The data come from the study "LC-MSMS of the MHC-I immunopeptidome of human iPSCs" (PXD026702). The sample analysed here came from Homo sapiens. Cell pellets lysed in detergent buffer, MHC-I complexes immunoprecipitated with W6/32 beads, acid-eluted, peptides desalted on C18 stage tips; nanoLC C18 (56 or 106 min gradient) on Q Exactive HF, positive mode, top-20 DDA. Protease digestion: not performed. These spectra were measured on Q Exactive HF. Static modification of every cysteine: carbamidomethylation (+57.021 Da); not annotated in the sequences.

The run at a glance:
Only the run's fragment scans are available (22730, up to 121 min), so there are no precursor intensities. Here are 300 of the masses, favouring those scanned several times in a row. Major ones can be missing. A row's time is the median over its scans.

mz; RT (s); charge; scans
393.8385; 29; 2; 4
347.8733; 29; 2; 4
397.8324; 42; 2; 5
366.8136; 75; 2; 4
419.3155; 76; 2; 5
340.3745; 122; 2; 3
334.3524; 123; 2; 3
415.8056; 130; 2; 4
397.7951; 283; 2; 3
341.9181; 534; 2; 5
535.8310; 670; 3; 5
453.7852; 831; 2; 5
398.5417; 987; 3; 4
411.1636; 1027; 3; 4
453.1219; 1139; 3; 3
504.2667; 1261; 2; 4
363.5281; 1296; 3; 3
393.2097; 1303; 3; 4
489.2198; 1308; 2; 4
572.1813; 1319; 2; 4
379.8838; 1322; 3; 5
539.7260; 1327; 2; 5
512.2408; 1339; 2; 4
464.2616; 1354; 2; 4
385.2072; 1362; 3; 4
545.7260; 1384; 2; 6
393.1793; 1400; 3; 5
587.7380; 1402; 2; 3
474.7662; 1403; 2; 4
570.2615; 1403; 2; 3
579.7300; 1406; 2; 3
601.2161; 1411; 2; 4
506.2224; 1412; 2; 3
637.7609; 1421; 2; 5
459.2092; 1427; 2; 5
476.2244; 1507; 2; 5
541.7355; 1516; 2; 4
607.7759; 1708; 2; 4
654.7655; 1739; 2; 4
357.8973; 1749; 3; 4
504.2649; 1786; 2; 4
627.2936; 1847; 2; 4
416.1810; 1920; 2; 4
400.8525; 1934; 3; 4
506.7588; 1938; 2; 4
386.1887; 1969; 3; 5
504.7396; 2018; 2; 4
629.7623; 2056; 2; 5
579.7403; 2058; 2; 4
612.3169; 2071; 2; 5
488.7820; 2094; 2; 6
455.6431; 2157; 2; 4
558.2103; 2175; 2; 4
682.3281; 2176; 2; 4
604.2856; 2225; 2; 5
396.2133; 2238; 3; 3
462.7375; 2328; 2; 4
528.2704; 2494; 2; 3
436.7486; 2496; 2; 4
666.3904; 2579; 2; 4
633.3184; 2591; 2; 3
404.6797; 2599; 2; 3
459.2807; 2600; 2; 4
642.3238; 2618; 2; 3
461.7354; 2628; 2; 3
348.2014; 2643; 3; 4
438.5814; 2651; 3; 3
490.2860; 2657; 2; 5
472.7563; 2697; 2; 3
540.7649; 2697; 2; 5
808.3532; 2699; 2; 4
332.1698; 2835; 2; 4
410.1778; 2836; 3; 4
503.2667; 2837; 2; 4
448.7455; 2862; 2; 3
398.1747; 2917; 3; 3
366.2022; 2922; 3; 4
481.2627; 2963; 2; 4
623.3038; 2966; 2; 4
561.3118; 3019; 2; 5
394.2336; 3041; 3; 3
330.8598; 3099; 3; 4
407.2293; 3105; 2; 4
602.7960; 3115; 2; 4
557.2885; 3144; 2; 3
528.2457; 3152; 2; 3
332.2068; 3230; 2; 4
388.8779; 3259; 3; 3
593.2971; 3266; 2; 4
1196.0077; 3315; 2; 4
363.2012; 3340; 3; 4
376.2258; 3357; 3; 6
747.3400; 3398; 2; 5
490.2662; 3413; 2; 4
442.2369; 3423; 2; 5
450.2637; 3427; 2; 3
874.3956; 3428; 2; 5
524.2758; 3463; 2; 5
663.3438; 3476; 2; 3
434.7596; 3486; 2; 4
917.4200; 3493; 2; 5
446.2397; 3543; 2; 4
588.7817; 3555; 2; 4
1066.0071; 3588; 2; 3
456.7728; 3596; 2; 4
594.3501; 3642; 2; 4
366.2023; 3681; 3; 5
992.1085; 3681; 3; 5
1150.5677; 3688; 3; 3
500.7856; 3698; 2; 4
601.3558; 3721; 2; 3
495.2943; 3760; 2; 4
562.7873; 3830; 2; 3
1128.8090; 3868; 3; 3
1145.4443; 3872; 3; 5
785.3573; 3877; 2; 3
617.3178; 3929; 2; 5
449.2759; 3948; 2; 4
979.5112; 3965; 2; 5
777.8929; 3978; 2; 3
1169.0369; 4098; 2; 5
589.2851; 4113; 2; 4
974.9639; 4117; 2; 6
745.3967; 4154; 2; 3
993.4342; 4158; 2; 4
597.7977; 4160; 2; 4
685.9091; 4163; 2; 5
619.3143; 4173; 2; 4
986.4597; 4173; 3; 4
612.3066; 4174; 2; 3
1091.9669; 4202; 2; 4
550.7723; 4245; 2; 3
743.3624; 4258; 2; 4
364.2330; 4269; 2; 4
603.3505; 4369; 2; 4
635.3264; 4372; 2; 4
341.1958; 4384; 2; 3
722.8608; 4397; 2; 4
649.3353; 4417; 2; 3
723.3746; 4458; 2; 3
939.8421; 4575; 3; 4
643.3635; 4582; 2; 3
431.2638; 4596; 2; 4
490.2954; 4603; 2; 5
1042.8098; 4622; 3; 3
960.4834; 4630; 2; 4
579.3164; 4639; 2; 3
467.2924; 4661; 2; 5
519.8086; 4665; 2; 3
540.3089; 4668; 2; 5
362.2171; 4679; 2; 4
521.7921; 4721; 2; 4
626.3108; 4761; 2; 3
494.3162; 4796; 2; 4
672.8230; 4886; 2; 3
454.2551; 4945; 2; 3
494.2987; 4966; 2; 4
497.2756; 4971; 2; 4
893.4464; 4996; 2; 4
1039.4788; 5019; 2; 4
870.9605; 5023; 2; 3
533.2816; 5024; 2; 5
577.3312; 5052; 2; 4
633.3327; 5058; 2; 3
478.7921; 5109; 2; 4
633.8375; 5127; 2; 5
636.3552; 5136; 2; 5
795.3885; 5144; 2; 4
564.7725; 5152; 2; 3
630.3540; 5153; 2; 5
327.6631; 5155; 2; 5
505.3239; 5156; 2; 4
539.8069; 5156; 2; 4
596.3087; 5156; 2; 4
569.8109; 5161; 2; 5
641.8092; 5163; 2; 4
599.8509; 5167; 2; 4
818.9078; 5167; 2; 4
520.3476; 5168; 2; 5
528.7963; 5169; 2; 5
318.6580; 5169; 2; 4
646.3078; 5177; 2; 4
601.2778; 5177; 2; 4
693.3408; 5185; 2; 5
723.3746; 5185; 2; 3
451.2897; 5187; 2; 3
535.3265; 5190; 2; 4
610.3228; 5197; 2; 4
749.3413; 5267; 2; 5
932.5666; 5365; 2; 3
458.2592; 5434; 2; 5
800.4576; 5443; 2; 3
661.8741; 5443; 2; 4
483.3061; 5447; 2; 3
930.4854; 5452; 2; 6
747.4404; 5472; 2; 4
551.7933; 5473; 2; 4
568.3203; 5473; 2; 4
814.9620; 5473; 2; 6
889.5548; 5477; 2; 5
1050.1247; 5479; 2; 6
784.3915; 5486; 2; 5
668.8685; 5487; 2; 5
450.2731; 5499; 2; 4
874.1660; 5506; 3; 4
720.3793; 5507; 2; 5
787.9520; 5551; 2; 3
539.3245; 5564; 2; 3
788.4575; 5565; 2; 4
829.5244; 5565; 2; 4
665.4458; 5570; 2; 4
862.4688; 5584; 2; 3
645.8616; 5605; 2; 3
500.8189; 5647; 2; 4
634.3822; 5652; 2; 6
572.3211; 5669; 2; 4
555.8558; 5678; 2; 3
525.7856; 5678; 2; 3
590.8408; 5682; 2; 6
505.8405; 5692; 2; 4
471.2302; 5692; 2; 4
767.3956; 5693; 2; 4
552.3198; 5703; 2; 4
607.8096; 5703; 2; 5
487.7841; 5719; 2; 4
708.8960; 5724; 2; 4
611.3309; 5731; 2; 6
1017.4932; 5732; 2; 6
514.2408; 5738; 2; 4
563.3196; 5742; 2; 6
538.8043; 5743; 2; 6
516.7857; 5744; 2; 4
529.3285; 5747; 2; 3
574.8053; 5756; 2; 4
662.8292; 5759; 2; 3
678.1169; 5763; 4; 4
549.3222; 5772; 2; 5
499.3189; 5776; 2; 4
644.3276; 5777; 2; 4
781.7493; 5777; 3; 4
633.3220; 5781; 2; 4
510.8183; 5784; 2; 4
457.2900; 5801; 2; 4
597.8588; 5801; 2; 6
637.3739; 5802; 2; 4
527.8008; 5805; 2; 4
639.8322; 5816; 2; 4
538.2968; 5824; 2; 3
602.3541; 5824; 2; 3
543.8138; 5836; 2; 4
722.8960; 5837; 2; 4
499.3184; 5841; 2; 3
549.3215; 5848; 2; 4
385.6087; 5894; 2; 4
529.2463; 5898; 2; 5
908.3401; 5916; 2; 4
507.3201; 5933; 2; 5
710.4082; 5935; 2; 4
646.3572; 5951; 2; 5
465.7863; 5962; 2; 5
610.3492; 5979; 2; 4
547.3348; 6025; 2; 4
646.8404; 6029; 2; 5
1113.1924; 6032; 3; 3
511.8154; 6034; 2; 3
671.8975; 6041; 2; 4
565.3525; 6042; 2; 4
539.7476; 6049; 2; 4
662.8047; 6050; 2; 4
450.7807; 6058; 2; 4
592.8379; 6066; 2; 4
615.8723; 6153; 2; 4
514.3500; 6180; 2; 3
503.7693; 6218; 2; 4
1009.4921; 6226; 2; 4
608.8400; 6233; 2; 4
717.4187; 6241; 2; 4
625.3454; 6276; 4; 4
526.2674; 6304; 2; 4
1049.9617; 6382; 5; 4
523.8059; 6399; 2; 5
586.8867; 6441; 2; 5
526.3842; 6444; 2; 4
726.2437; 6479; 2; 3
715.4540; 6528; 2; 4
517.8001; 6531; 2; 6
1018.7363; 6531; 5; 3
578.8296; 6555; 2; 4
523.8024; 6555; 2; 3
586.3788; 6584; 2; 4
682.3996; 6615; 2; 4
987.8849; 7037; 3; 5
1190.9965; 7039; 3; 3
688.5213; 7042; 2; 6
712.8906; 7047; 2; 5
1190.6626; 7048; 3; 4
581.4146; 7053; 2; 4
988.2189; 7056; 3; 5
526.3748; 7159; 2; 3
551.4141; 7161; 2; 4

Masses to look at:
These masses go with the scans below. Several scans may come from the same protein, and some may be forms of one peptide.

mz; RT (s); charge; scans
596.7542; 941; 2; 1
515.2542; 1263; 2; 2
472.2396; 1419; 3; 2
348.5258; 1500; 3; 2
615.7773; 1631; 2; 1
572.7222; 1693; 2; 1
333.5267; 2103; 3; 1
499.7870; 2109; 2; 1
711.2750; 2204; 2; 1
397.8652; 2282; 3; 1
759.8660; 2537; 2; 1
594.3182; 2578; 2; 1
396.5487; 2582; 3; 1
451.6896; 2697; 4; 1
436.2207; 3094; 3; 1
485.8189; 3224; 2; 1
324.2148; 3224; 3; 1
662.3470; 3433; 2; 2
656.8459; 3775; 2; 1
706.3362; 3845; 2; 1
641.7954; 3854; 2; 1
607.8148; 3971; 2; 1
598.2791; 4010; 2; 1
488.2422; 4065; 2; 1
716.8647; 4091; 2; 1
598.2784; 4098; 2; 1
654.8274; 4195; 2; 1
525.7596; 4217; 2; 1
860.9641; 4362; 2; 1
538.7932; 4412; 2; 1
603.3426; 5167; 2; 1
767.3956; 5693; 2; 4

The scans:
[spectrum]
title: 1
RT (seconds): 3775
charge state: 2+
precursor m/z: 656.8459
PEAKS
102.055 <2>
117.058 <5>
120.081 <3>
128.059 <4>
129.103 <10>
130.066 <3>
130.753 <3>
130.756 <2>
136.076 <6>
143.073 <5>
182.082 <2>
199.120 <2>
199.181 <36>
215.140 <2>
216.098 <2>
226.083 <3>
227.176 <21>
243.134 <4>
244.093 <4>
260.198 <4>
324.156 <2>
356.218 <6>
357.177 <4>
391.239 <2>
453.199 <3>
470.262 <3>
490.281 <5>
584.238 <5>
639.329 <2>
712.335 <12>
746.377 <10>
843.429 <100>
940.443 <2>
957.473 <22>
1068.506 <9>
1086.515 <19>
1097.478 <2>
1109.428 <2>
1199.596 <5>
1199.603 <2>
Possible sequences: {"ILENPPEEMKL": "99%"}
From: Eukaryotic translation initiation factor 4 gamma 3 (EIF4G3, O43432)
Labelled peaks: 102.055: imm(E), 199.181: a2, 215.140: LE-CO internal, 216.098: EN-CO internal, 226.083: EN-H2O internal, 227.176: b2, 243.134: LE internal, 244.093: EN internal, 260.198: y2, 324.156: PPE internal, 356.218: b3, 357.177: LEN internal, 391.239: y3, 453.199: PPEE internal, 470.262: b4, 584.238: PPEEM internal, 712.335: PPEEMK internal, 746.377: y6, 843.429: y7, 940.443: y8-NH3, 957.473: y8, 1068.506: y9-H2O, 1086.515: y9, 1199.596: y10

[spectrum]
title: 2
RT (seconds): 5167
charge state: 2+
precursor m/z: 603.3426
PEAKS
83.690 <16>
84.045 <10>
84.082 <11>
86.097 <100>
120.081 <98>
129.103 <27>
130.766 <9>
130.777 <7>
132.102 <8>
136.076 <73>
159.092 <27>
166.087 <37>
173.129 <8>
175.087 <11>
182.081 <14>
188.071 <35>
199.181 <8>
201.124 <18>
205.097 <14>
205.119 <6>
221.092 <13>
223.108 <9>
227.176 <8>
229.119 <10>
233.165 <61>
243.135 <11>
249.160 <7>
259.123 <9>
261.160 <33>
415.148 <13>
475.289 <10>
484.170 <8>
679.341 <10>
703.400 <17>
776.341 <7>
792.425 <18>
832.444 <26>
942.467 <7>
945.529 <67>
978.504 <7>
Possible sequences: {"FLLEDLSQKL": "99%"}
From: Fanconi anemia group D2 protein (FANCD2, Q9BXW9)
Labelled peaks: 84.045: imm(E-H2O), 84.082: imm(K-NH3), 86.097: imm(L/I), 120.081: imm(F), 132.102: y1, 173.129: LS-CO internal, 199.181: LL-CO internal, 201.124: LS internal, 227.176: LL internal, 233.165: a2, 243.135: LE internal, 261.160: b2, 475.289: y4, 703.400: y6, 832.444: y7, 945.529: y8
Further peaks fit a co-eluting peptide: DLWLEREVF/2 at m/z 603.81, with 166.087: y1, 229.119: b2, 679.341: y5, 792.425: y6, 942.467: b7, 978.504: y7

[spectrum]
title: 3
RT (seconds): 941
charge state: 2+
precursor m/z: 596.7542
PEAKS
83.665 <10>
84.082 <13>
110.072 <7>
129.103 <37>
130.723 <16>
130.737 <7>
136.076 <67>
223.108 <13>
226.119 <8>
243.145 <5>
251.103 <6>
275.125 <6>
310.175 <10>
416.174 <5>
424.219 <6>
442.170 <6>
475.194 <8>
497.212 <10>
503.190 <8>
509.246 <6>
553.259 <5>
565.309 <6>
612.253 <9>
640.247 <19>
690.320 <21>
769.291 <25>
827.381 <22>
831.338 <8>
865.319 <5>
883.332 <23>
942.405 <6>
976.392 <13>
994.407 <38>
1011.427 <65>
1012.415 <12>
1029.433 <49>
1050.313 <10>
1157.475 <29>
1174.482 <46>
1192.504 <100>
Possible sequences: {"YSDHHENKY": "99%"}
From: Mitogen-activated protein kinase 6 (MAPK6, Q16659)
Labelled peaks: 84.082: imm(K-NH3), 110.072: imm(H), 136.076: imm(Y), 223.108: a2, 243.145: NK internal, 251.103: b2, 275.125: HH internal, 310.175: y2, 424.219: y3, 442.170: b7(2+), 475.194: a4, 497.212: b8-H2O(2+), 503.190: b4, 509.246: HENK internal, 553.259: y4, 612.253: a5, 640.247: b5, 690.320: y5, 769.291: b6, 827.381: y6, 865.319: b7-H2O, 883.332: b7, 942.405: y7, 994.407: b8-NH3, 1011.427: b8, 1012.415: y8-NH3, 1029.433: y8, 1192.504: p

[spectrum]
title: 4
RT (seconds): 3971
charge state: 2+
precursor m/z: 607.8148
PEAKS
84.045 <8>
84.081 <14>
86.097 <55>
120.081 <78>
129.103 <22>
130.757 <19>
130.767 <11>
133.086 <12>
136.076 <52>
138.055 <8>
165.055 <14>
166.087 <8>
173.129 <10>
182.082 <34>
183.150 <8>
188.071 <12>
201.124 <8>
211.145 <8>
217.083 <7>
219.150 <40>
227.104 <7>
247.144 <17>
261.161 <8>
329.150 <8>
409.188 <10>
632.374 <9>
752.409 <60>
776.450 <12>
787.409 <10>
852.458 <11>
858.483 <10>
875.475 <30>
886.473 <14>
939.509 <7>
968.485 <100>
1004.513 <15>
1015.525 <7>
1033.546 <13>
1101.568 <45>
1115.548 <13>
Possible sequences: {"VFSEPRAVFY": "99%"}
From: Serine/threonine-protein kinase N2 (PKN2, Q16513)
Labelled peaks: 84.045: imm(E-H2O), 120.081: imm(F), 136.076: imm(Y), 182.082: y1, 217.083: SE internal, 219.150: a2, 227.104: EP internal, 247.144: b2, 329.150: y2, 752.409: y6, 787.409: b7, 858.483: a8, 886.473: b8, 968.485: y8, 1033.546: b9, 1115.548: y9

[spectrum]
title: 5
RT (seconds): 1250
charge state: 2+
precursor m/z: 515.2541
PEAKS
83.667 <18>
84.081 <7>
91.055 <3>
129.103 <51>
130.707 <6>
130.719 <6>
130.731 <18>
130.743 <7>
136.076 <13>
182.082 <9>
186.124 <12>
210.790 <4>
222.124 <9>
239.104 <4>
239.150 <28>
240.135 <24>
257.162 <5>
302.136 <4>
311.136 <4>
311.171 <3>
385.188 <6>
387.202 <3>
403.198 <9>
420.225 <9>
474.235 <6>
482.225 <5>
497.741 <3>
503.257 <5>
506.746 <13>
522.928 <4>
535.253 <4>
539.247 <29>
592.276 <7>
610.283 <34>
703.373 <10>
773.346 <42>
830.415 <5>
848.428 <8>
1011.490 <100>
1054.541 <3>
Possible sequences: {"QKYAGKDGY": "99%"}
From: Protein S100-A11 (S100A11, P31949)
Labelled peaks: 84.081: imm(K-NH3), 136.076: imm(Y), 182.082: y1, 186.124: GK internal, 239.104: y2, 239.150: b2-H2O, 240.135: b2-NH3, 257.162: b2, 387.202: b7-H2O(2+), 403.198: b3-NH3, 420.225: b3, 474.235: b4-NH3, 482.225: y4, 506.746: p-NH3(2+), 539.247: y5, 592.276: y6-H2O, 610.283: y6, 773.346: y7, 830.415: b8-H2O, 848.428: b8

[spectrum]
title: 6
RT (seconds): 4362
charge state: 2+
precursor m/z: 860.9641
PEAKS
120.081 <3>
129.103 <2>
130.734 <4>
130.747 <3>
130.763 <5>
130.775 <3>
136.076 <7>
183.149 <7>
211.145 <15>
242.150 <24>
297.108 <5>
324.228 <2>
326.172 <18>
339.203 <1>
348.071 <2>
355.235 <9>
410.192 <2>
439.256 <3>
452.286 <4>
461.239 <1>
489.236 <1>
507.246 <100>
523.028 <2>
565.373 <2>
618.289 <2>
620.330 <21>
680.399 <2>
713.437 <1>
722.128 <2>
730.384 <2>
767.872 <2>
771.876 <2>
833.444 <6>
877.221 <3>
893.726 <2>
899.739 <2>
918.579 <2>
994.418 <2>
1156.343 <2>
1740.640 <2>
Possible sequences: {"QLLPIYQTGSLTSDGK": "60%"}
From: BLOC-2 complex member HPS3 (HPS3, Q969F9), if the peptide is right
Labelled peaks: 129.103: y1-H2O, 136.076: imm(Y), 183.149: LP-CO internal, 211.145: LP internal, 242.150: b2, 324.228: LLP internal, 355.235: b3, 452.286: b4, 489.236: y5-H2O, 507.246: y5, 565.373: b5, 620.330: y6

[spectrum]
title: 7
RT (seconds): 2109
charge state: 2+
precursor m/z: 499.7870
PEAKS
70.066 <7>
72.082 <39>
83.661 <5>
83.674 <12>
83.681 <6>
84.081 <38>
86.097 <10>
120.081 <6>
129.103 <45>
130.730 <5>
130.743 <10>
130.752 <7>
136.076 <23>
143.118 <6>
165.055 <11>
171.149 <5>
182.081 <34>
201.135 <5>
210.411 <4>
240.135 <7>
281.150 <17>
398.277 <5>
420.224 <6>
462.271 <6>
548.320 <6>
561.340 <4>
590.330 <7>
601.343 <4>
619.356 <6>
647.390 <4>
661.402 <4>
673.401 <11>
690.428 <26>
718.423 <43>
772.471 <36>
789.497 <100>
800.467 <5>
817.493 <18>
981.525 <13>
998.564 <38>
Possible sequences: {"KQYKAVVY": "99%"}
From: Guanine nucleotide-binding protein G(i) subunit alpha-1 (GNAI1, P63096)
Labelled peaks: 72.082: imm(V), 84.081: imm(K-NH3), 136.076: imm(Y), 182.081: y1, 240.135: b2-NH3, 281.150: y2, 398.277: KAVV internal, 420.224: b3, 462.271: YKAV internal, 548.320: b4, 601.343: b5-H2O, 619.356: b5, 690.428: a6, 718.423: b6, 789.497: a7, 800.467: b7-NH3, 817.493: b7, 998.564: p

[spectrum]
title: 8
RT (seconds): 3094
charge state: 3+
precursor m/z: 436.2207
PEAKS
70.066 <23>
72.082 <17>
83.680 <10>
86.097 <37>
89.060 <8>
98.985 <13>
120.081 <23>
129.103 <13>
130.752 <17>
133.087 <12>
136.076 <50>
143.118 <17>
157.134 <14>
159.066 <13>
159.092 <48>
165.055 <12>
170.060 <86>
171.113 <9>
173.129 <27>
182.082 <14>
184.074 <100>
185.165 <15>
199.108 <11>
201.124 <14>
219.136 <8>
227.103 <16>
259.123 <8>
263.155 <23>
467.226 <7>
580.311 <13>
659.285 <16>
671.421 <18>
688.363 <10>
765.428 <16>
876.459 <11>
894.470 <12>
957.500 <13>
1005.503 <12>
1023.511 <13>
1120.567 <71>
Possible sequences: {"WPEEGKLREY": "99%"}
From: Serine/threonine-protein phosphatase 1 regulatory subunit 10 (PPP1R10, Q96QC0)
Labelled peaks: 70.066: imm(P), 86.097: imm(L/I), 136.076: imm(Y), 159.092: imm(W), 182.082: y1, 467.226: y3, 580.311: y4, 765.428: y6, 876.459: y7-H2O, 894.470: y7, 1005.503: y8-H2O, 1023.511: y8, 1120.567: y9

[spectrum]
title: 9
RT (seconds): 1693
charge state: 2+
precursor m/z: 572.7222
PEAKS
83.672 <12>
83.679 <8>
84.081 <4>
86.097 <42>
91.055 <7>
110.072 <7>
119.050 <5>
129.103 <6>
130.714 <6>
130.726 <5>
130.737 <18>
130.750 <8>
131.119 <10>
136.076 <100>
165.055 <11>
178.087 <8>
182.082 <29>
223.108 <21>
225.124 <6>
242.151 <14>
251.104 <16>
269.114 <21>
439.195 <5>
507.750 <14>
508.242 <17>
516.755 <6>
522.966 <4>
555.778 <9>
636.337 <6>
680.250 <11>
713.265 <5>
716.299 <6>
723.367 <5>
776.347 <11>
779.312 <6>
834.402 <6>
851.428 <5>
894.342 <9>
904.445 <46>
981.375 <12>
Possible sequences: {"YSDVHNCSY": "99%"}
From: AN1-type zinc finger protein 6 (ZFAND6, Q6FIF0)
Labelled peaks: 110.072: imm(H), 136.076: imm(Y), 182.082: y1, 223.108: a2, 251.104: b2, 269.114: y2, 439.195: SDVH internal, 680.250: y5, 716.299: b6, 779.312: y6, 894.342: y7, 981.375: y8

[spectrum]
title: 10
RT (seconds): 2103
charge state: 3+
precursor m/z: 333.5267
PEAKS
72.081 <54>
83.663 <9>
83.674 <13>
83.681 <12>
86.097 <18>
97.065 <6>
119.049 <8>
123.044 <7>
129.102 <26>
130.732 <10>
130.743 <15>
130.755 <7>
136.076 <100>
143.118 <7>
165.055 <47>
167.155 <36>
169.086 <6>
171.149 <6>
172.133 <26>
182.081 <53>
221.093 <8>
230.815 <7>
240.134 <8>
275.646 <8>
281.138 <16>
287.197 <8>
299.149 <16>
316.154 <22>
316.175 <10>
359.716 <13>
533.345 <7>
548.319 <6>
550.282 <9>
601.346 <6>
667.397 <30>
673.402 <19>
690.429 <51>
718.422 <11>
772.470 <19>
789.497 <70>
Same neutral mass as scan 7, at another charge and at about the same time. Shared peaks include that scan's b4, b6 and y1.
Possible sequences: {"KQYKAVVY": "90%"}
From: Guanine nucleotide-binding protein G(i) subunit alpha-1 (GNAI1, P63096)
Labelled peaks: 72.081: imm(V), 136.076: imm(Y), 182.081: y1, 240.134: b2-NH3, 359.716: b6(2+), 548.319: b4, 601.346: b5-H2O, 690.429: a6, 718.422: b6

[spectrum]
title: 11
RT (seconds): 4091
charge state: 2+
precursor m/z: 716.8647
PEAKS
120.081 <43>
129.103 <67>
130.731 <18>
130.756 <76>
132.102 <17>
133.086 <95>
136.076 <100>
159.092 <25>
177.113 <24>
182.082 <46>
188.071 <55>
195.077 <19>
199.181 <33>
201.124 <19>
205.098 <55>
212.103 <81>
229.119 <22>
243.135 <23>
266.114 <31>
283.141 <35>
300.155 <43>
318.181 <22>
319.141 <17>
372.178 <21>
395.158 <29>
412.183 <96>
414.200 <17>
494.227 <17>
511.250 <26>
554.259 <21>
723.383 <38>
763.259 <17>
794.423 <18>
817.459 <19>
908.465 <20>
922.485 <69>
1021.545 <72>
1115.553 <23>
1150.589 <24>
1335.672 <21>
Possible sequences: {"NPAEVGAAGKGYLW": "99%"}
From: Translation initiation factor eIF2B subunit epsilon (EIF2B5, Q13144)
Labelled peaks: 136.076: imm(Y), 159.092: imm(W), 195.077: b2-NH3, 201.124: EV-CO internal, 205.098: y1, 212.103: b2, 229.119: EV internal, 266.114: b3-NH3, 283.141: b3, 300.155: AEV internal, 318.181: y2, 395.158: b4-NH3, 412.183: b4, 494.227: b5-NH3, 511.250: b5, 723.383: y6, 794.423: y7, 922.485: y9, 1021.545: y10, 1115.553: b12, 1150.589: y11

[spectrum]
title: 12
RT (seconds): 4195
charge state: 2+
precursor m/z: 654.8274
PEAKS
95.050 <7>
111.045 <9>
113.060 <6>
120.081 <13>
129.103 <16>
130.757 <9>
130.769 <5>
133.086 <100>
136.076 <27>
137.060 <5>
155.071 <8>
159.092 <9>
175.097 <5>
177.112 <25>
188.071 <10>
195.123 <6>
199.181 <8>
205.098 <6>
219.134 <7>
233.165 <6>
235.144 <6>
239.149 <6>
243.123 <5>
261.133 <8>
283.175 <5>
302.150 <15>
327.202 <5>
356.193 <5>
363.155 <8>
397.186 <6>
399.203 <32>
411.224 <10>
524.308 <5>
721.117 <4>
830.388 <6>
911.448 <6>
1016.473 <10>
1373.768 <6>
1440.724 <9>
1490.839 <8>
Possible sequences: {"LQNPQPMTPPW": "90%"}
From: PAT complex subunit Asterix (WDR83OS, Q9Y284)
Labelled peaks: 159.092: imm(W), 205.098: y1, 302.150: y2, 356.193: b3, 399.203: y3

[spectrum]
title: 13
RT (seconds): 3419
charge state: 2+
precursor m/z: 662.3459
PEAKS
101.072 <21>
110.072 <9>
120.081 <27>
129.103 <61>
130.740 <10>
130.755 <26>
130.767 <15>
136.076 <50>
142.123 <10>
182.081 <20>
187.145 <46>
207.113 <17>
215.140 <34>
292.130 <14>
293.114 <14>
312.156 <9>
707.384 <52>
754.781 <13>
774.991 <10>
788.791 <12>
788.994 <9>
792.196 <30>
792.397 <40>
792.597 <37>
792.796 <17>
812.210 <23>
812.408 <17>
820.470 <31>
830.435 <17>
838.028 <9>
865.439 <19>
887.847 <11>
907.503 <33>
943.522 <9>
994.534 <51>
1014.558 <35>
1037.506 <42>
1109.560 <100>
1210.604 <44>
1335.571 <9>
Possible sequences: {"ITDSSLGRIAQY": "99%"}
From: F-box/LRR-repeat protein 14 (FBXL14, Q8N1E6)
Labelled peaks: 101.072: imm(Q), 136.076: imm(Y), 182.081: y1, 187.145: a2, 215.140: b2, 292.130: y2-H2O, 293.114: y2-NH3, 312.156: b3-H2O, 707.384: y6, 820.470: y7, 830.435: b8, 907.503: y8, 943.522: b9, 994.534: y9, 1014.558: b10, 1109.560: y10, 1210.604: y11

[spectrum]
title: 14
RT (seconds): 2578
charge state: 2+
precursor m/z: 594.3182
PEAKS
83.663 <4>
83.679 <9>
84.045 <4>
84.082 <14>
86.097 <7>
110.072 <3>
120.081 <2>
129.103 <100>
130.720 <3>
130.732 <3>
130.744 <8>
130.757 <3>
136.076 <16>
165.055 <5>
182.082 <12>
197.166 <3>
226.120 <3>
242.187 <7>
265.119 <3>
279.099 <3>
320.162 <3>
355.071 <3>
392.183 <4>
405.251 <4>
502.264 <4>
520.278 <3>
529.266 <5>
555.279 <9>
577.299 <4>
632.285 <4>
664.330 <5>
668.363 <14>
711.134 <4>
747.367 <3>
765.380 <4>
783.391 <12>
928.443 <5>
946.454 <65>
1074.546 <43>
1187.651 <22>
Possible sequences: {"IKYDLKGSTY": "99%"}
From: Phosphatidylinositol 4-phosphate 5-kinase type-1 alpha (PIP5K1A, Q99755) (or a close relative)
Labelled peaks: 84.082: imm(K-NH3), 86.097: imm(L/I), 136.076: imm(Y), 182.082: y1, 242.187: b2, 265.119: y2-H2O, 279.099: YD internal, 392.183: YDL internal, 405.251: b3, 502.264: b4-H2O, 520.278: b4, 529.266: y9-NH3(2+), 555.279: y5, 668.363: y6, 765.380: y7-H2O, 783.391: y7, 928.443: y8-H2O, 946.454: y8, 1074.546: y9

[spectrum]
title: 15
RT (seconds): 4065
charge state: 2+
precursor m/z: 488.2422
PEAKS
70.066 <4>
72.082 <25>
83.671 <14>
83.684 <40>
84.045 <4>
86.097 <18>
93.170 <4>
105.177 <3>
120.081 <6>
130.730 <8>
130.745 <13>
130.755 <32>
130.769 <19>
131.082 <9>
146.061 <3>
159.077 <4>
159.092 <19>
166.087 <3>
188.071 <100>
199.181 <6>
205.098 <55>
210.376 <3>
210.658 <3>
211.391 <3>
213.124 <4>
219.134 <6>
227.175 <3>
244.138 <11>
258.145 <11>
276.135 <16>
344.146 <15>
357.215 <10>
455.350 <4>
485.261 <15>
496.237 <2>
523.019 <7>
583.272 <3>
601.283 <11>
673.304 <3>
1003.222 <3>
Possible sequences: {"SAVVEDVAW": "99%"}
From: Histone-binding protein RBBP7 (RBBP7, Q16576)
Labelled peaks: 72.082: imm(V), 84.045: imm(E-H2O), 131.082: a2, 159.077: b2, 159.092: imm(W), 205.098: y1, 258.145: b3, 276.135: y2, 344.146: VED internal, 357.215: b4, 583.272: b6-H2O, 601.283: b6

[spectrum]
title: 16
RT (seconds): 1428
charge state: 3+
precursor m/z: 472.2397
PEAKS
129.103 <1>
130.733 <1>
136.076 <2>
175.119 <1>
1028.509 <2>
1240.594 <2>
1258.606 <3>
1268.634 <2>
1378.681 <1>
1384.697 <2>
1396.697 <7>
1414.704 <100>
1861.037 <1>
Possible sequences: {"[Acetyl]-STRSVSSSSYRR": "60%"}
From: Vimentin (VIM, P08670), if the peptide is right
Labelled peaks: 136.076: imm(Y), 175.119: y1, 1028.509: y9, 1240.594: b11, 1268.634: y11-NH3, 1414.704: p

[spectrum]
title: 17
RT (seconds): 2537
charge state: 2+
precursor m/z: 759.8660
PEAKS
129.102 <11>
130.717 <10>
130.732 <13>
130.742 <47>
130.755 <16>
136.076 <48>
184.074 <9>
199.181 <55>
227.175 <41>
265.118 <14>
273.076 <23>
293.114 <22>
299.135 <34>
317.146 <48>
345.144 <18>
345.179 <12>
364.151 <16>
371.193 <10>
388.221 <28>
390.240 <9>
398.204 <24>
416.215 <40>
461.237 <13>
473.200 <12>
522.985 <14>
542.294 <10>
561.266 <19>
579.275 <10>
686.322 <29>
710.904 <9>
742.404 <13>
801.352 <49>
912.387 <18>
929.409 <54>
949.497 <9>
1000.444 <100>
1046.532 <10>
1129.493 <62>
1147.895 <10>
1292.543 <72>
Possible sequences: {"LLYEAQDGRGPDNA": "99%"}
From: BTB/POZ domain-containing adapter for CUL3-mediated RhoA degradation protein 3 (KCTD10, Q9H3F6)
Labelled peaks: 136.076: imm(Y), 199.181: a2, 227.175: b2, 265.118: YE-CO internal, 293.114: YE internal, 364.151: YEA internal, 390.240: b3, 473.200: y5, 686.322: y7, 801.352: y8, 912.387: y9-NH3, 929.409: y9, 1000.444: y10, 1046.532: b9, 1129.493: y11, 1292.543: y12

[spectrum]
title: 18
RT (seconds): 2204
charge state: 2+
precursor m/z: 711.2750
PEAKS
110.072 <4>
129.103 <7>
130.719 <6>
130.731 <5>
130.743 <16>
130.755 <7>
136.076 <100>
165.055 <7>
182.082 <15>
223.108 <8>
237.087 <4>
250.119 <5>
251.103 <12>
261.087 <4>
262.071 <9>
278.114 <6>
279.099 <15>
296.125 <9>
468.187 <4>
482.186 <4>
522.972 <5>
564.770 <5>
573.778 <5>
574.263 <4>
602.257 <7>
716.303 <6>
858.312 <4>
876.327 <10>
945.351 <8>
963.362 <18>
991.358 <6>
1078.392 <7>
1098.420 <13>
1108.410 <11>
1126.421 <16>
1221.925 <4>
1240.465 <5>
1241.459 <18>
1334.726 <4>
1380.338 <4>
Compared with scan 9, the neutral mass is about 277.11 Da heavier. The peaks in common include that scan's b2, b6 and y1.
Possible sequences: {"YSDVHNCSYNY": "99%"}
From: AN1-type zinc finger protein 6 (ZFAND6, Q6FIF0)
Labelled peaks: 110.072: imm(H), 136.076: imm(Y), 182.082: y1, 223.108: a2, 251.103: b2, 278.114: y2-H2O, 279.099: y2-NH3, 296.125: y2, 482.186: b8(2+), 574.263: a5, 602.257: b5, 716.303: b6, 858.312: b7-H2O, 876.327: b7, 945.351: b8-H2O, 963.362: b8, 1108.410: b9-H2O, 1126.421: b9, 1240.465: b10, 1241.459: y10-NH3

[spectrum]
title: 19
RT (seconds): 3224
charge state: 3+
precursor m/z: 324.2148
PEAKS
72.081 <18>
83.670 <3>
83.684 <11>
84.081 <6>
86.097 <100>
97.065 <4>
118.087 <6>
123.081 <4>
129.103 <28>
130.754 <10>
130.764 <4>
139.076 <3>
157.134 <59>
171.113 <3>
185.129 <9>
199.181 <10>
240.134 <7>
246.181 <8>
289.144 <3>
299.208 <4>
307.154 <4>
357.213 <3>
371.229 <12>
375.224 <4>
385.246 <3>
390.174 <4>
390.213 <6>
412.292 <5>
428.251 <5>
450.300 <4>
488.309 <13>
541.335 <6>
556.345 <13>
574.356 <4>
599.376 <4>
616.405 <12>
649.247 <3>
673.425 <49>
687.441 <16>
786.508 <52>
Possible sequences: {"ALLGKIEKV": "99%"}
From: Polypeptide N-acetylgalactosaminyltransferase 2 (GALNT2, Q10471)
Labelled peaks: 72.081: imm(V), 84.081: imm(K-NH3), 86.097: imm(L/I), 118.087: y1, 157.134: a2, 171.113: LG internal, 185.129: b2, 246.181: y2, 299.208: LGK internal, 357.213: y3-H2O, 371.229: KIE internal, 375.224: y3, 385.246: y7-NH3(2+), 412.292: LLGK internal, 428.251: GKIE internal, 450.300: y8(2+), 488.309: y4, 599.376: y5-NH3, 616.405: y5, 673.425: y6, 786.508: y7

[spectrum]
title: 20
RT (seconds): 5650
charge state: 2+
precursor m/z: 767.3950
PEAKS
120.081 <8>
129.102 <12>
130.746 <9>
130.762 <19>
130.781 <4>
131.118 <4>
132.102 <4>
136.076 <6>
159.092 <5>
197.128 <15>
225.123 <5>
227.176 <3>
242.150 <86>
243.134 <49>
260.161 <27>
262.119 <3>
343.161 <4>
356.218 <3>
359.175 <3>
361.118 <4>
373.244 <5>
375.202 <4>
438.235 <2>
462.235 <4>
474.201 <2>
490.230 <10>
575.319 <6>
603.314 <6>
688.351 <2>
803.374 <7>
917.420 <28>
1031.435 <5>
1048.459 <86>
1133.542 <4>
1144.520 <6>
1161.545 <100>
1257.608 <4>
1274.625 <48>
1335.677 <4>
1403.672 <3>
Possible sequences: {"KLWEMDNMLIQI": "99%"}
From: MORF4 family-associated protein 1-like 1 (MRFAP1L1, Q96HT8) (or a close relative)
Labelled peaks: 132.102: y1, 159.092: imm(W), 227.176: LI internal, 242.150: y2-H2O, 243.134: y2-NH3, 260.161: y2, 356.218: y3-NH3, 359.175: NML internal, 361.118: MDN internal, 373.244: y3, 474.201: DNML internal, 688.351: b5, 803.374: b6, 917.420: b7, 1031.435: b8-NH3, 1048.459: b8, 1133.542: a9, 1144.520: b9-NH3, 1161.545: b9, 1257.608: b10-NH3, 1274.625: b10

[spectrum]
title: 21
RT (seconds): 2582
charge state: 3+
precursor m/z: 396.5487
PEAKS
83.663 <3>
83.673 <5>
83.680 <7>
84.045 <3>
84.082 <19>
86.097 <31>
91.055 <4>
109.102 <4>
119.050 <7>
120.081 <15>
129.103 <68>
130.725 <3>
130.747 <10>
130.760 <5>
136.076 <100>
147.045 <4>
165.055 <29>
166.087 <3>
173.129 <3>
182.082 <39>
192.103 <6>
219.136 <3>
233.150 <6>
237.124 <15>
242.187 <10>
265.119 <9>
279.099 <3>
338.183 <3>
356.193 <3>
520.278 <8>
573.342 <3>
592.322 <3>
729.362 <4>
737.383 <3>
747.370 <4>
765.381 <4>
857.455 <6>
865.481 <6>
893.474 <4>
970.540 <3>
Same neutral mass as scan 14, at another charge and at about the same time. Shared peaks include scan 14's b2, b4 and y1.
Possible sequences: {"IKYDLKGSTY": "90%"}
From: Phosphatidylinositol 4-phosphate 5-kinase type-1 alpha (PIP5K1A, Q99755) (or a close relative)
Labelled peaks: 84.082: imm(K-NH3), 86.097: imm(L/I), 136.076: imm(Y), 182.082: y1, 242.187: b2, 265.119: y2-H2O, 279.099: YD internal, 520.278: b4, 765.381: y7-H2O

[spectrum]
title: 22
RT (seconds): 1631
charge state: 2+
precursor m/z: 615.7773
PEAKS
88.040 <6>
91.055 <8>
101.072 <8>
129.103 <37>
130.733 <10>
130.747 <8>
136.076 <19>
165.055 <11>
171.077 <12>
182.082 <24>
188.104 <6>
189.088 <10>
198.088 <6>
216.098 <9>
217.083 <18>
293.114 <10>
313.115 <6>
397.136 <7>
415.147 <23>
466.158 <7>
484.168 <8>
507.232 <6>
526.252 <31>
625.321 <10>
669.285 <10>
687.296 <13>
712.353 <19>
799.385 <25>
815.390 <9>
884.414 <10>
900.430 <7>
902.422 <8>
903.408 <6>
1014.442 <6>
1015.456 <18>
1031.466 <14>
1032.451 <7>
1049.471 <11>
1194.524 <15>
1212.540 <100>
Possible sequences: {"QSDTSSVKSEY": "99%"}
From: NHS-like protein 1 (NHSL1, Q5SYE7)
Labelled peaks: 88.040: imm(D), 101.072: a1, 136.076: imm(Y), 171.077: TS-H2O internal, 182.082: y1, 188.104: a2, 189.088: TS internal, 198.088: b2-H2O, 216.098: b2, 217.083: DT internal, 293.114: y2-H2O, 313.115: b3-H2O, 415.147: b4-NH3, 526.252: y4, 625.321: y5, 687.296: b7-H2O, 712.353: y6, 799.385: y7, 815.390: b8-H2O, 900.430: y8, 902.422: b9-H2O, 903.408: b9-NH3, 1015.456: y9, 1031.466: b10-H2O, 1032.451: b10-NH3, 1049.471: b10

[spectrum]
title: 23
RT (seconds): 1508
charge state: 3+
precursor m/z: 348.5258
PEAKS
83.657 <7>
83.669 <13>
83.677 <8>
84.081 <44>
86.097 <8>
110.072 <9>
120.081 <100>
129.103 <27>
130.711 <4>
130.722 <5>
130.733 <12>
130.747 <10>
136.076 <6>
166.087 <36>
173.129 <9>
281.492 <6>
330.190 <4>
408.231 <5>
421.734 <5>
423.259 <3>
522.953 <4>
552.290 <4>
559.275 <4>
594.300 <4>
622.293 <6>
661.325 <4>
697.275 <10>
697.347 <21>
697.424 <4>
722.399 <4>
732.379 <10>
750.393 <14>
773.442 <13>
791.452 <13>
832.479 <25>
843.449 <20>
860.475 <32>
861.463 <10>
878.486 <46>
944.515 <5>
Possible sequences: {"KKFRSGSSF": "90%"}
From: Phosphatidylinositol 4-phosphate 5-kinase type-1 alpha (PIP5K1A, Q99755)
Labelled peaks: 84.081: imm(K-NH3), 120.081: imm(F), 129.103: b2(2+), 166.087: y1, 622.293: y6-H2O, 773.442: b7-H2O, 791.452: b7, 860.475: b8-H2O, 861.463: b8-NH3, 878.486: b8

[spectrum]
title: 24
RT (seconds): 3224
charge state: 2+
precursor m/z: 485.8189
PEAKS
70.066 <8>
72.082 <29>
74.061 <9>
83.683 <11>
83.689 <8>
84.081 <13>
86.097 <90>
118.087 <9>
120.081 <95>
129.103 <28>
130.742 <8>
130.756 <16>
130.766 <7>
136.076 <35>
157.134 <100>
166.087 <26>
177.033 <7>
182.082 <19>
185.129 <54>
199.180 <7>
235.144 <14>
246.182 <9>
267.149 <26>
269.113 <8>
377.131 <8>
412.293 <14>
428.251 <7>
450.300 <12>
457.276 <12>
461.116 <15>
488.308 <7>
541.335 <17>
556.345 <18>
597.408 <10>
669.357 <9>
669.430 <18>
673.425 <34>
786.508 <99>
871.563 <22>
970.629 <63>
Same neutral mass as scan 19, at another charge and at about the same time. Shared peaks include that scan's b2, y1, y2, y4, y6, y7 and y8(2+).
Possible sequences: {"ALLGKIEKV": "99%"}
From: Polypeptide N-acetylgalactosaminyltransferase 2 (GALNT2, Q10471)
Labelled peaks: 72.082: imm(V), 84.081: imm(K-NH3), 86.097: imm(L/I), 118.087: y1, 157.134: a2, 185.129: b2, 246.182: y2, 412.293: LLGK internal, 428.251: GKIE internal, 450.300: y8(2+), 488.308: y4, 673.425: y6, 786.508: y7, 970.629: p

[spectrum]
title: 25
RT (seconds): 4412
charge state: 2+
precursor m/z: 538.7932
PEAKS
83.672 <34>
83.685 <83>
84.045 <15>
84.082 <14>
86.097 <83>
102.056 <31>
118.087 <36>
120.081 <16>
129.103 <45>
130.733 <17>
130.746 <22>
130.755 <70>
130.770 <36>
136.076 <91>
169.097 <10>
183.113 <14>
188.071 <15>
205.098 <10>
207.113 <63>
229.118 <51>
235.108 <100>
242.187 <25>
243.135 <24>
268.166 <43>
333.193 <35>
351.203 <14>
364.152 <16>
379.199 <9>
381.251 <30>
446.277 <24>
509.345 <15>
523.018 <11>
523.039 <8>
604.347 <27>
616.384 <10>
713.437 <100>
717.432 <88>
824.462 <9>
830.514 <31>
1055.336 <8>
Possible sequences: {"YAEPAVLKW": "99%"}
From: Ribose-phosphate pyrophosphokinase 1 (PRPS1, P60891)
Labelled peaks: 84.045: imm(E-H2O), 84.082: imm(K-NH3), 86.097: imm(L/I), 102.056: imm(E), 136.076: imm(Y), 205.098: y1, 207.113: a2, 235.108: b2, 268.166: PAV internal, 333.193: y2, 364.152: b3, 381.251: PAVL internal, 446.277: y3, 509.345: PAVLK internal, 616.384: y5, 713.437: y6, 824.462: y7-H2O

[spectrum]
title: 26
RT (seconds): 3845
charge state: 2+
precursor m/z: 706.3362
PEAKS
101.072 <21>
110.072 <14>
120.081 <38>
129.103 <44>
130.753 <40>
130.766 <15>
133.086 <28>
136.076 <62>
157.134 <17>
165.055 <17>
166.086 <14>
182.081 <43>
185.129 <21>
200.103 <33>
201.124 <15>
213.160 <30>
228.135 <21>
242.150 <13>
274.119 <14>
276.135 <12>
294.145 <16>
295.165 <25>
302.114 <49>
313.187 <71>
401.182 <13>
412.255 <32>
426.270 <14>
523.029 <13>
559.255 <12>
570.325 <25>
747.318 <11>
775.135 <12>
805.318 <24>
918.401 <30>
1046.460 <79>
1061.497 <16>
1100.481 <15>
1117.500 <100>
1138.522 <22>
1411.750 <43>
Possible sequences: {"DSDTEKELQALY": "90%"}
From: Eukaryotic translation initiation factor 4 gamma 3 (EIF4G3, O43432)
Labelled peaks: 101.072: imm(Q), 136.076: imm(Y), 182.081: y1, 295.165: y2, 313.187: LQA internal, 426.270: LQAL internal, 559.255: b10(2+), 805.318: b7, 918.401: b8, 1046.460: b9, 1100.481: b10-NH3, 1117.500: b10

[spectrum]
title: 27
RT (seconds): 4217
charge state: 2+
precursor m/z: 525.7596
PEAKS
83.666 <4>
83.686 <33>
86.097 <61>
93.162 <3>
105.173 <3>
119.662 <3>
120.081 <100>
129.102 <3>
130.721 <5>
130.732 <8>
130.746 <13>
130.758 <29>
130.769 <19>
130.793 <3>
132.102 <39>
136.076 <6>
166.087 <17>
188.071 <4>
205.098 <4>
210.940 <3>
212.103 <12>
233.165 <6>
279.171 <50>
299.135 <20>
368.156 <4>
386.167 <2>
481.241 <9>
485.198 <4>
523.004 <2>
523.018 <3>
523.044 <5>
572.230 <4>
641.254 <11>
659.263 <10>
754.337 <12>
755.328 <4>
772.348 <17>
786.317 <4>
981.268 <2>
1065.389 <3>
Possible sequences: {"ASDPNSSIFL": "99%"}
From: Tryptophan--tRNA ligase, cytoplasmic (WARS1, P23381)
Labelled peaks: 86.097: imm(L/I), 120.081: imm(F), 132.102: y1, 212.103: PN internal, 279.171: y2, 299.135: PNS internal, 386.167: PNSS internal, 485.198: b5, 572.230: b6, 641.254: b7-H2O, 659.263: b7, 754.337: b8-H2O, 755.328: b8-NH3, 772.348: b8

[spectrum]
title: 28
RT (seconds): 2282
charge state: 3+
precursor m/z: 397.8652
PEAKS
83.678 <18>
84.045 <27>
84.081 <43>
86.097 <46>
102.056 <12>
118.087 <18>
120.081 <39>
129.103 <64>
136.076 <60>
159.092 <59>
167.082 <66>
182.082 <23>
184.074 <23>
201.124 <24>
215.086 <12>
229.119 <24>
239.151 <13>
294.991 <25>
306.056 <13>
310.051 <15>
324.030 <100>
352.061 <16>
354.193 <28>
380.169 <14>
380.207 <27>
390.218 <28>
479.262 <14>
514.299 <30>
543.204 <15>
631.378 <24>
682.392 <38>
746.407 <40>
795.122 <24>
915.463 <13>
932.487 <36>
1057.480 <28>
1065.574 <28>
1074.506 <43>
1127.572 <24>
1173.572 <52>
Possible sequences: {"QMWDKQKEV": "99%"}
From: Transmembrane emp24 domain-containing protein 4 (TMED4, Q7Z7H5)
Labelled peaks: 84.045: imm(E-H2O), 84.081: imm(K-NH3), 102.056: imm(E), 118.087: y1, 159.092: imm(W), 229.119: y2-H2O, 514.299: KQKE internal, 543.204: b4-H2O, 631.378: y5, 746.407: y6, 915.463: y7-NH3, 932.487: y7, 1057.480: b8-NH3, 1074.506: b8

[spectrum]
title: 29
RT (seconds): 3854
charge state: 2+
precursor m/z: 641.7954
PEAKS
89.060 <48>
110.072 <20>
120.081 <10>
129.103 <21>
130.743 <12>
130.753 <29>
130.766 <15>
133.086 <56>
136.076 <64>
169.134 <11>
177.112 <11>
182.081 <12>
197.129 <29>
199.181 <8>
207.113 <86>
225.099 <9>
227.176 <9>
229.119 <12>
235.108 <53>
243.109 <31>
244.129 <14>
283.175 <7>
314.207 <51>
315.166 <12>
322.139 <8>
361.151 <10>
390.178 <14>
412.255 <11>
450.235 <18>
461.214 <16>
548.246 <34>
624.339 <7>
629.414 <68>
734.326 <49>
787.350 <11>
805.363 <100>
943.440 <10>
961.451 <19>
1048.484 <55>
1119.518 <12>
Possible sequences: {"YASGVAWSAFHS": "99%"}
From: Pleckstrin homology domain-containing family F member 1 (PLEKHF1, Q96S99)
Labelled peaks: 110.072: imm(H), 120.081: imm(F), 136.076: imm(Y), 207.113: a2, 225.099: y2-H2O, 235.108: b2, 243.109: y2, 244.129: SGV internal, 315.166: ASGV internal, 322.139: b3, 361.151: b4-H2O, 390.178: y3, 461.214: y4, 548.246: y5, 734.326: y6, 787.350: y7-H2O, 805.363: y7, 943.440: y9-H2O, 961.451: y9, 1048.484: y10, 1119.518: y11

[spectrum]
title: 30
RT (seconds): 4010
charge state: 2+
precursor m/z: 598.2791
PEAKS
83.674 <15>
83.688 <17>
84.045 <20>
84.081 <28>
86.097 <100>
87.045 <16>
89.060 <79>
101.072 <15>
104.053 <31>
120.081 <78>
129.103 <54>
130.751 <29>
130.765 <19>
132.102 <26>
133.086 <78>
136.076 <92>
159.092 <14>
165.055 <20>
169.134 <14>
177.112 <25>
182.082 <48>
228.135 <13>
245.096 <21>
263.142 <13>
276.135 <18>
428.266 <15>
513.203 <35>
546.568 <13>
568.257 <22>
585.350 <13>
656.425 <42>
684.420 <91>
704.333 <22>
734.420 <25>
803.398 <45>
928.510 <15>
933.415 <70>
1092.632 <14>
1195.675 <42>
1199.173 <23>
Possible sequences: {"KLWEM[Oxidation]DNML": "99%"}
From: MORF4 family-associated protein 1-like 1 (MRFAP1L1, Q96HT8) (or a close relative)
Labelled peaks: 84.045: imm(E-H2O), 84.081: imm(K-NH3), 86.097: imm(L/I), 104.053: imm(M), 132.102: y1, 159.092: imm(W), 263.142: y2, 428.266: b3, 933.415: b7

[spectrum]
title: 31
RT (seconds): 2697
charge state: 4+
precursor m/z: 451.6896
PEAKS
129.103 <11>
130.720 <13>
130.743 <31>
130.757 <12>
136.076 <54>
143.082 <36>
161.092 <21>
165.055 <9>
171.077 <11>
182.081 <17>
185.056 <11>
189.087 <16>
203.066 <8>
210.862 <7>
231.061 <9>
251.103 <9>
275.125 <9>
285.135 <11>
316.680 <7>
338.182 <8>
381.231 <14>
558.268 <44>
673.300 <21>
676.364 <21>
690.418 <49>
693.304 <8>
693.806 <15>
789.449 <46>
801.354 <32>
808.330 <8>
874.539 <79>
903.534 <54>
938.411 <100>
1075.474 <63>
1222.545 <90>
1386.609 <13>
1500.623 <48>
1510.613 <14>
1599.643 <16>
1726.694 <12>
Possible sequences: {"STDDYFHHQDGYRY": "99%"}
From: NEDD4-binding protein 2-like 2 (N4BP2L2, Q92802)
Labelled peaks: 136.076: imm(Y), 161.092: a2, 171.077: b2-H2O, 182.081: y1, 189.087: b2, 203.066: DD-CO internal, 231.061: DD internal, 275.125: HH internal, 285.135: FH internal, 338.182: y2, 558.268: y4, 673.300: y5, 693.304: y10(2+), 801.354: y6, 808.330: y12(2+), 938.411: y7, 1075.474: y8, 1222.545: y9, 1500.623: y11

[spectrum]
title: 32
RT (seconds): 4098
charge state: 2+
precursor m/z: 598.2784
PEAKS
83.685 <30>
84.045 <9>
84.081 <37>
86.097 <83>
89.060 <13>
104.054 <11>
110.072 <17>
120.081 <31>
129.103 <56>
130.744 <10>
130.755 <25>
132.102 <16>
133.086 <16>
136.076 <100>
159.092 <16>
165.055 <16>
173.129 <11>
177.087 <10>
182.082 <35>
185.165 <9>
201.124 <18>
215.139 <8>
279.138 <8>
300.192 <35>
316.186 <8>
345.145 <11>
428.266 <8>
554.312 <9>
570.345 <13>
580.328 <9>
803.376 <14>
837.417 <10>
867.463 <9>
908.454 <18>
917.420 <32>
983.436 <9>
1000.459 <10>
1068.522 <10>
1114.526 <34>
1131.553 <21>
Against scan 20, the neutral mass is about 338.23 Da lighter. The peaks in common include scan 20's b6, b7 and y1.
Possible sequences: {"KLWEMDNM[Oxidation]L": "99%"}
From: MORF4 family-associated protein 1-like 1 (MRFAP1L1, Q96HT8) (or a close relative)
Labelled peaks: 84.045: imm(E-H2O), 84.081: imm(K-NH3), 86.097: imm(L/I), 104.054: imm(M), 132.102: y1, 159.092: imm(W), 215.139: y2-CH4SO, 279.138: y2, 428.266: b3, 803.376: b6, 917.420: b7, 1000.459: b8-CH4SO

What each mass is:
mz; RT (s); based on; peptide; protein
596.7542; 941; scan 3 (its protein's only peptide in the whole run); YSDHHENKY; MAPK6 (rests on one peptide)
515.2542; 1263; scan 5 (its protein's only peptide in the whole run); QKYAGKDGY; S100A11 (rests on one peptide)
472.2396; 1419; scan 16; [Acetyl]-STRSVSSSSYRR (uncertain); VIM, if the peptide is right
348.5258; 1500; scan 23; KKFRSGSSF; PIP5K1A
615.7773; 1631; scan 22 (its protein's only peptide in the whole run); QSDTSSVKSEY; NHSL1 (rests on one peptide)
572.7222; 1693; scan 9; YSDVHNCSY; ZFAND6
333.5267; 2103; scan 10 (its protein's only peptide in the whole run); KQYKAVVY; GNAI1 (rests on one peptide)
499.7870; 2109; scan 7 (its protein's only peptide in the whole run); KQYKAVVY; GNAI1 (rests on one peptide)
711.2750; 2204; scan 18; YSDVHNCSYNY; ZFAND6
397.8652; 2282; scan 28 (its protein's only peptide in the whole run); QMWDKQKEV; TMED4 (rests on one peptide)
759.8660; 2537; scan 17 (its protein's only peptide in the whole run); LLYEAQDGRGPDNA; KCTD10 (rests on one peptide)
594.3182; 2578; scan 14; IKYDLKGSTY; PIP5K1A (or a close relative)
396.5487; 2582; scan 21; IKYDLKGSTY; PIP5K1A (or a close relative)
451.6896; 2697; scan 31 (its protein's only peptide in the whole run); STDDYFHHQDGYRY; N4BP2L2 (rests on one peptide)
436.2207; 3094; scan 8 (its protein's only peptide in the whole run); WPEEGKLREY; PPP1R10 (rests on one peptide)
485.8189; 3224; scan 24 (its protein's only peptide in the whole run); ALLGKIEKV; GALNT2 (rests on one peptide)
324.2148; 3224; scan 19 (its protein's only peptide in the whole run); ALLGKIEKV; GALNT2 (rests on one peptide)
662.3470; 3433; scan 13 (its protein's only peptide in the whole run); ITDSSLGRIAQY; FBXL14 (rests on one peptide)
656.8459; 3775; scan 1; ILENPPEEMKL; EIF4G3
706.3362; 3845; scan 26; DSDTEKELQALY; EIF4G3
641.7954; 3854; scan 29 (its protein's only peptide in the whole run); YASGVAWSAFHS; PLEKHF1 (rests on one peptide)
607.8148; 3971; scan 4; VFSEPRAVFY; PKN2
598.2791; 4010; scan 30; KLWEM[Oxidation]DNML; MRFAP1L1 (or a close relative)
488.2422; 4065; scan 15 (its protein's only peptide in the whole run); SAVVEDVAW; RBBP7 (rests on one peptide)
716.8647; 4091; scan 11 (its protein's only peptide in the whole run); NPAEVGAAGKGYLW; EIF2B5 (rests on one peptide)
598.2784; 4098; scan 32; KLWEMDNM[Oxidation]L; MRFAP1L1 (or a close relative)
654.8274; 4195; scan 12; LQNPQPMTPPW; WDR83OS
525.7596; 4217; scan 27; ASDPNSSIFL; WARS1
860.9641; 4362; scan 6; QLLPIYQTGSLTSDGK (uncertain); HPS3, if the peptide is right
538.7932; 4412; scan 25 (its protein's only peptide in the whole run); YAEPAVLKW; PRPS1 (rests on one peptide)
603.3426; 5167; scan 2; FLLEDLSQKL; FANCD2
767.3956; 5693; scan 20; KLWEMDNMLIQI; MRFAP1L1 (or a close relative)

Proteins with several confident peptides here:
- Scans 1 and 26: 2 peptides of Eukaryotic translation initiation factor 4 gamma 3 (EIF4G3, O43432). These scans cover residues 389-399 and 1501-1512 of its 1585 residues.
- Scans 9 and 18: 2 peptides of AN1-type zinc finger protein 6 (ZFAND6, Q6FIF0). These scans cover residues 175-185 of its 208 residues.
- Scans 14, 21 and 23: 2 peptides of Phosphatidylinositol 4-phosphate 5-kinase type-1 alpha (PIP5K1A, Q99755). These scans cover residues 256-265 and 461-469 of its 562 residues. 1 of the peptides could also come from a close relative.
- Scans 20, 30 and 32: 2 peptides of MORF4 family-associated protein 1-like 1 (MRFAP1L1, Q96HT8). These scans cover residues 56-67 of its 127 residues. Each could also come from a close relative.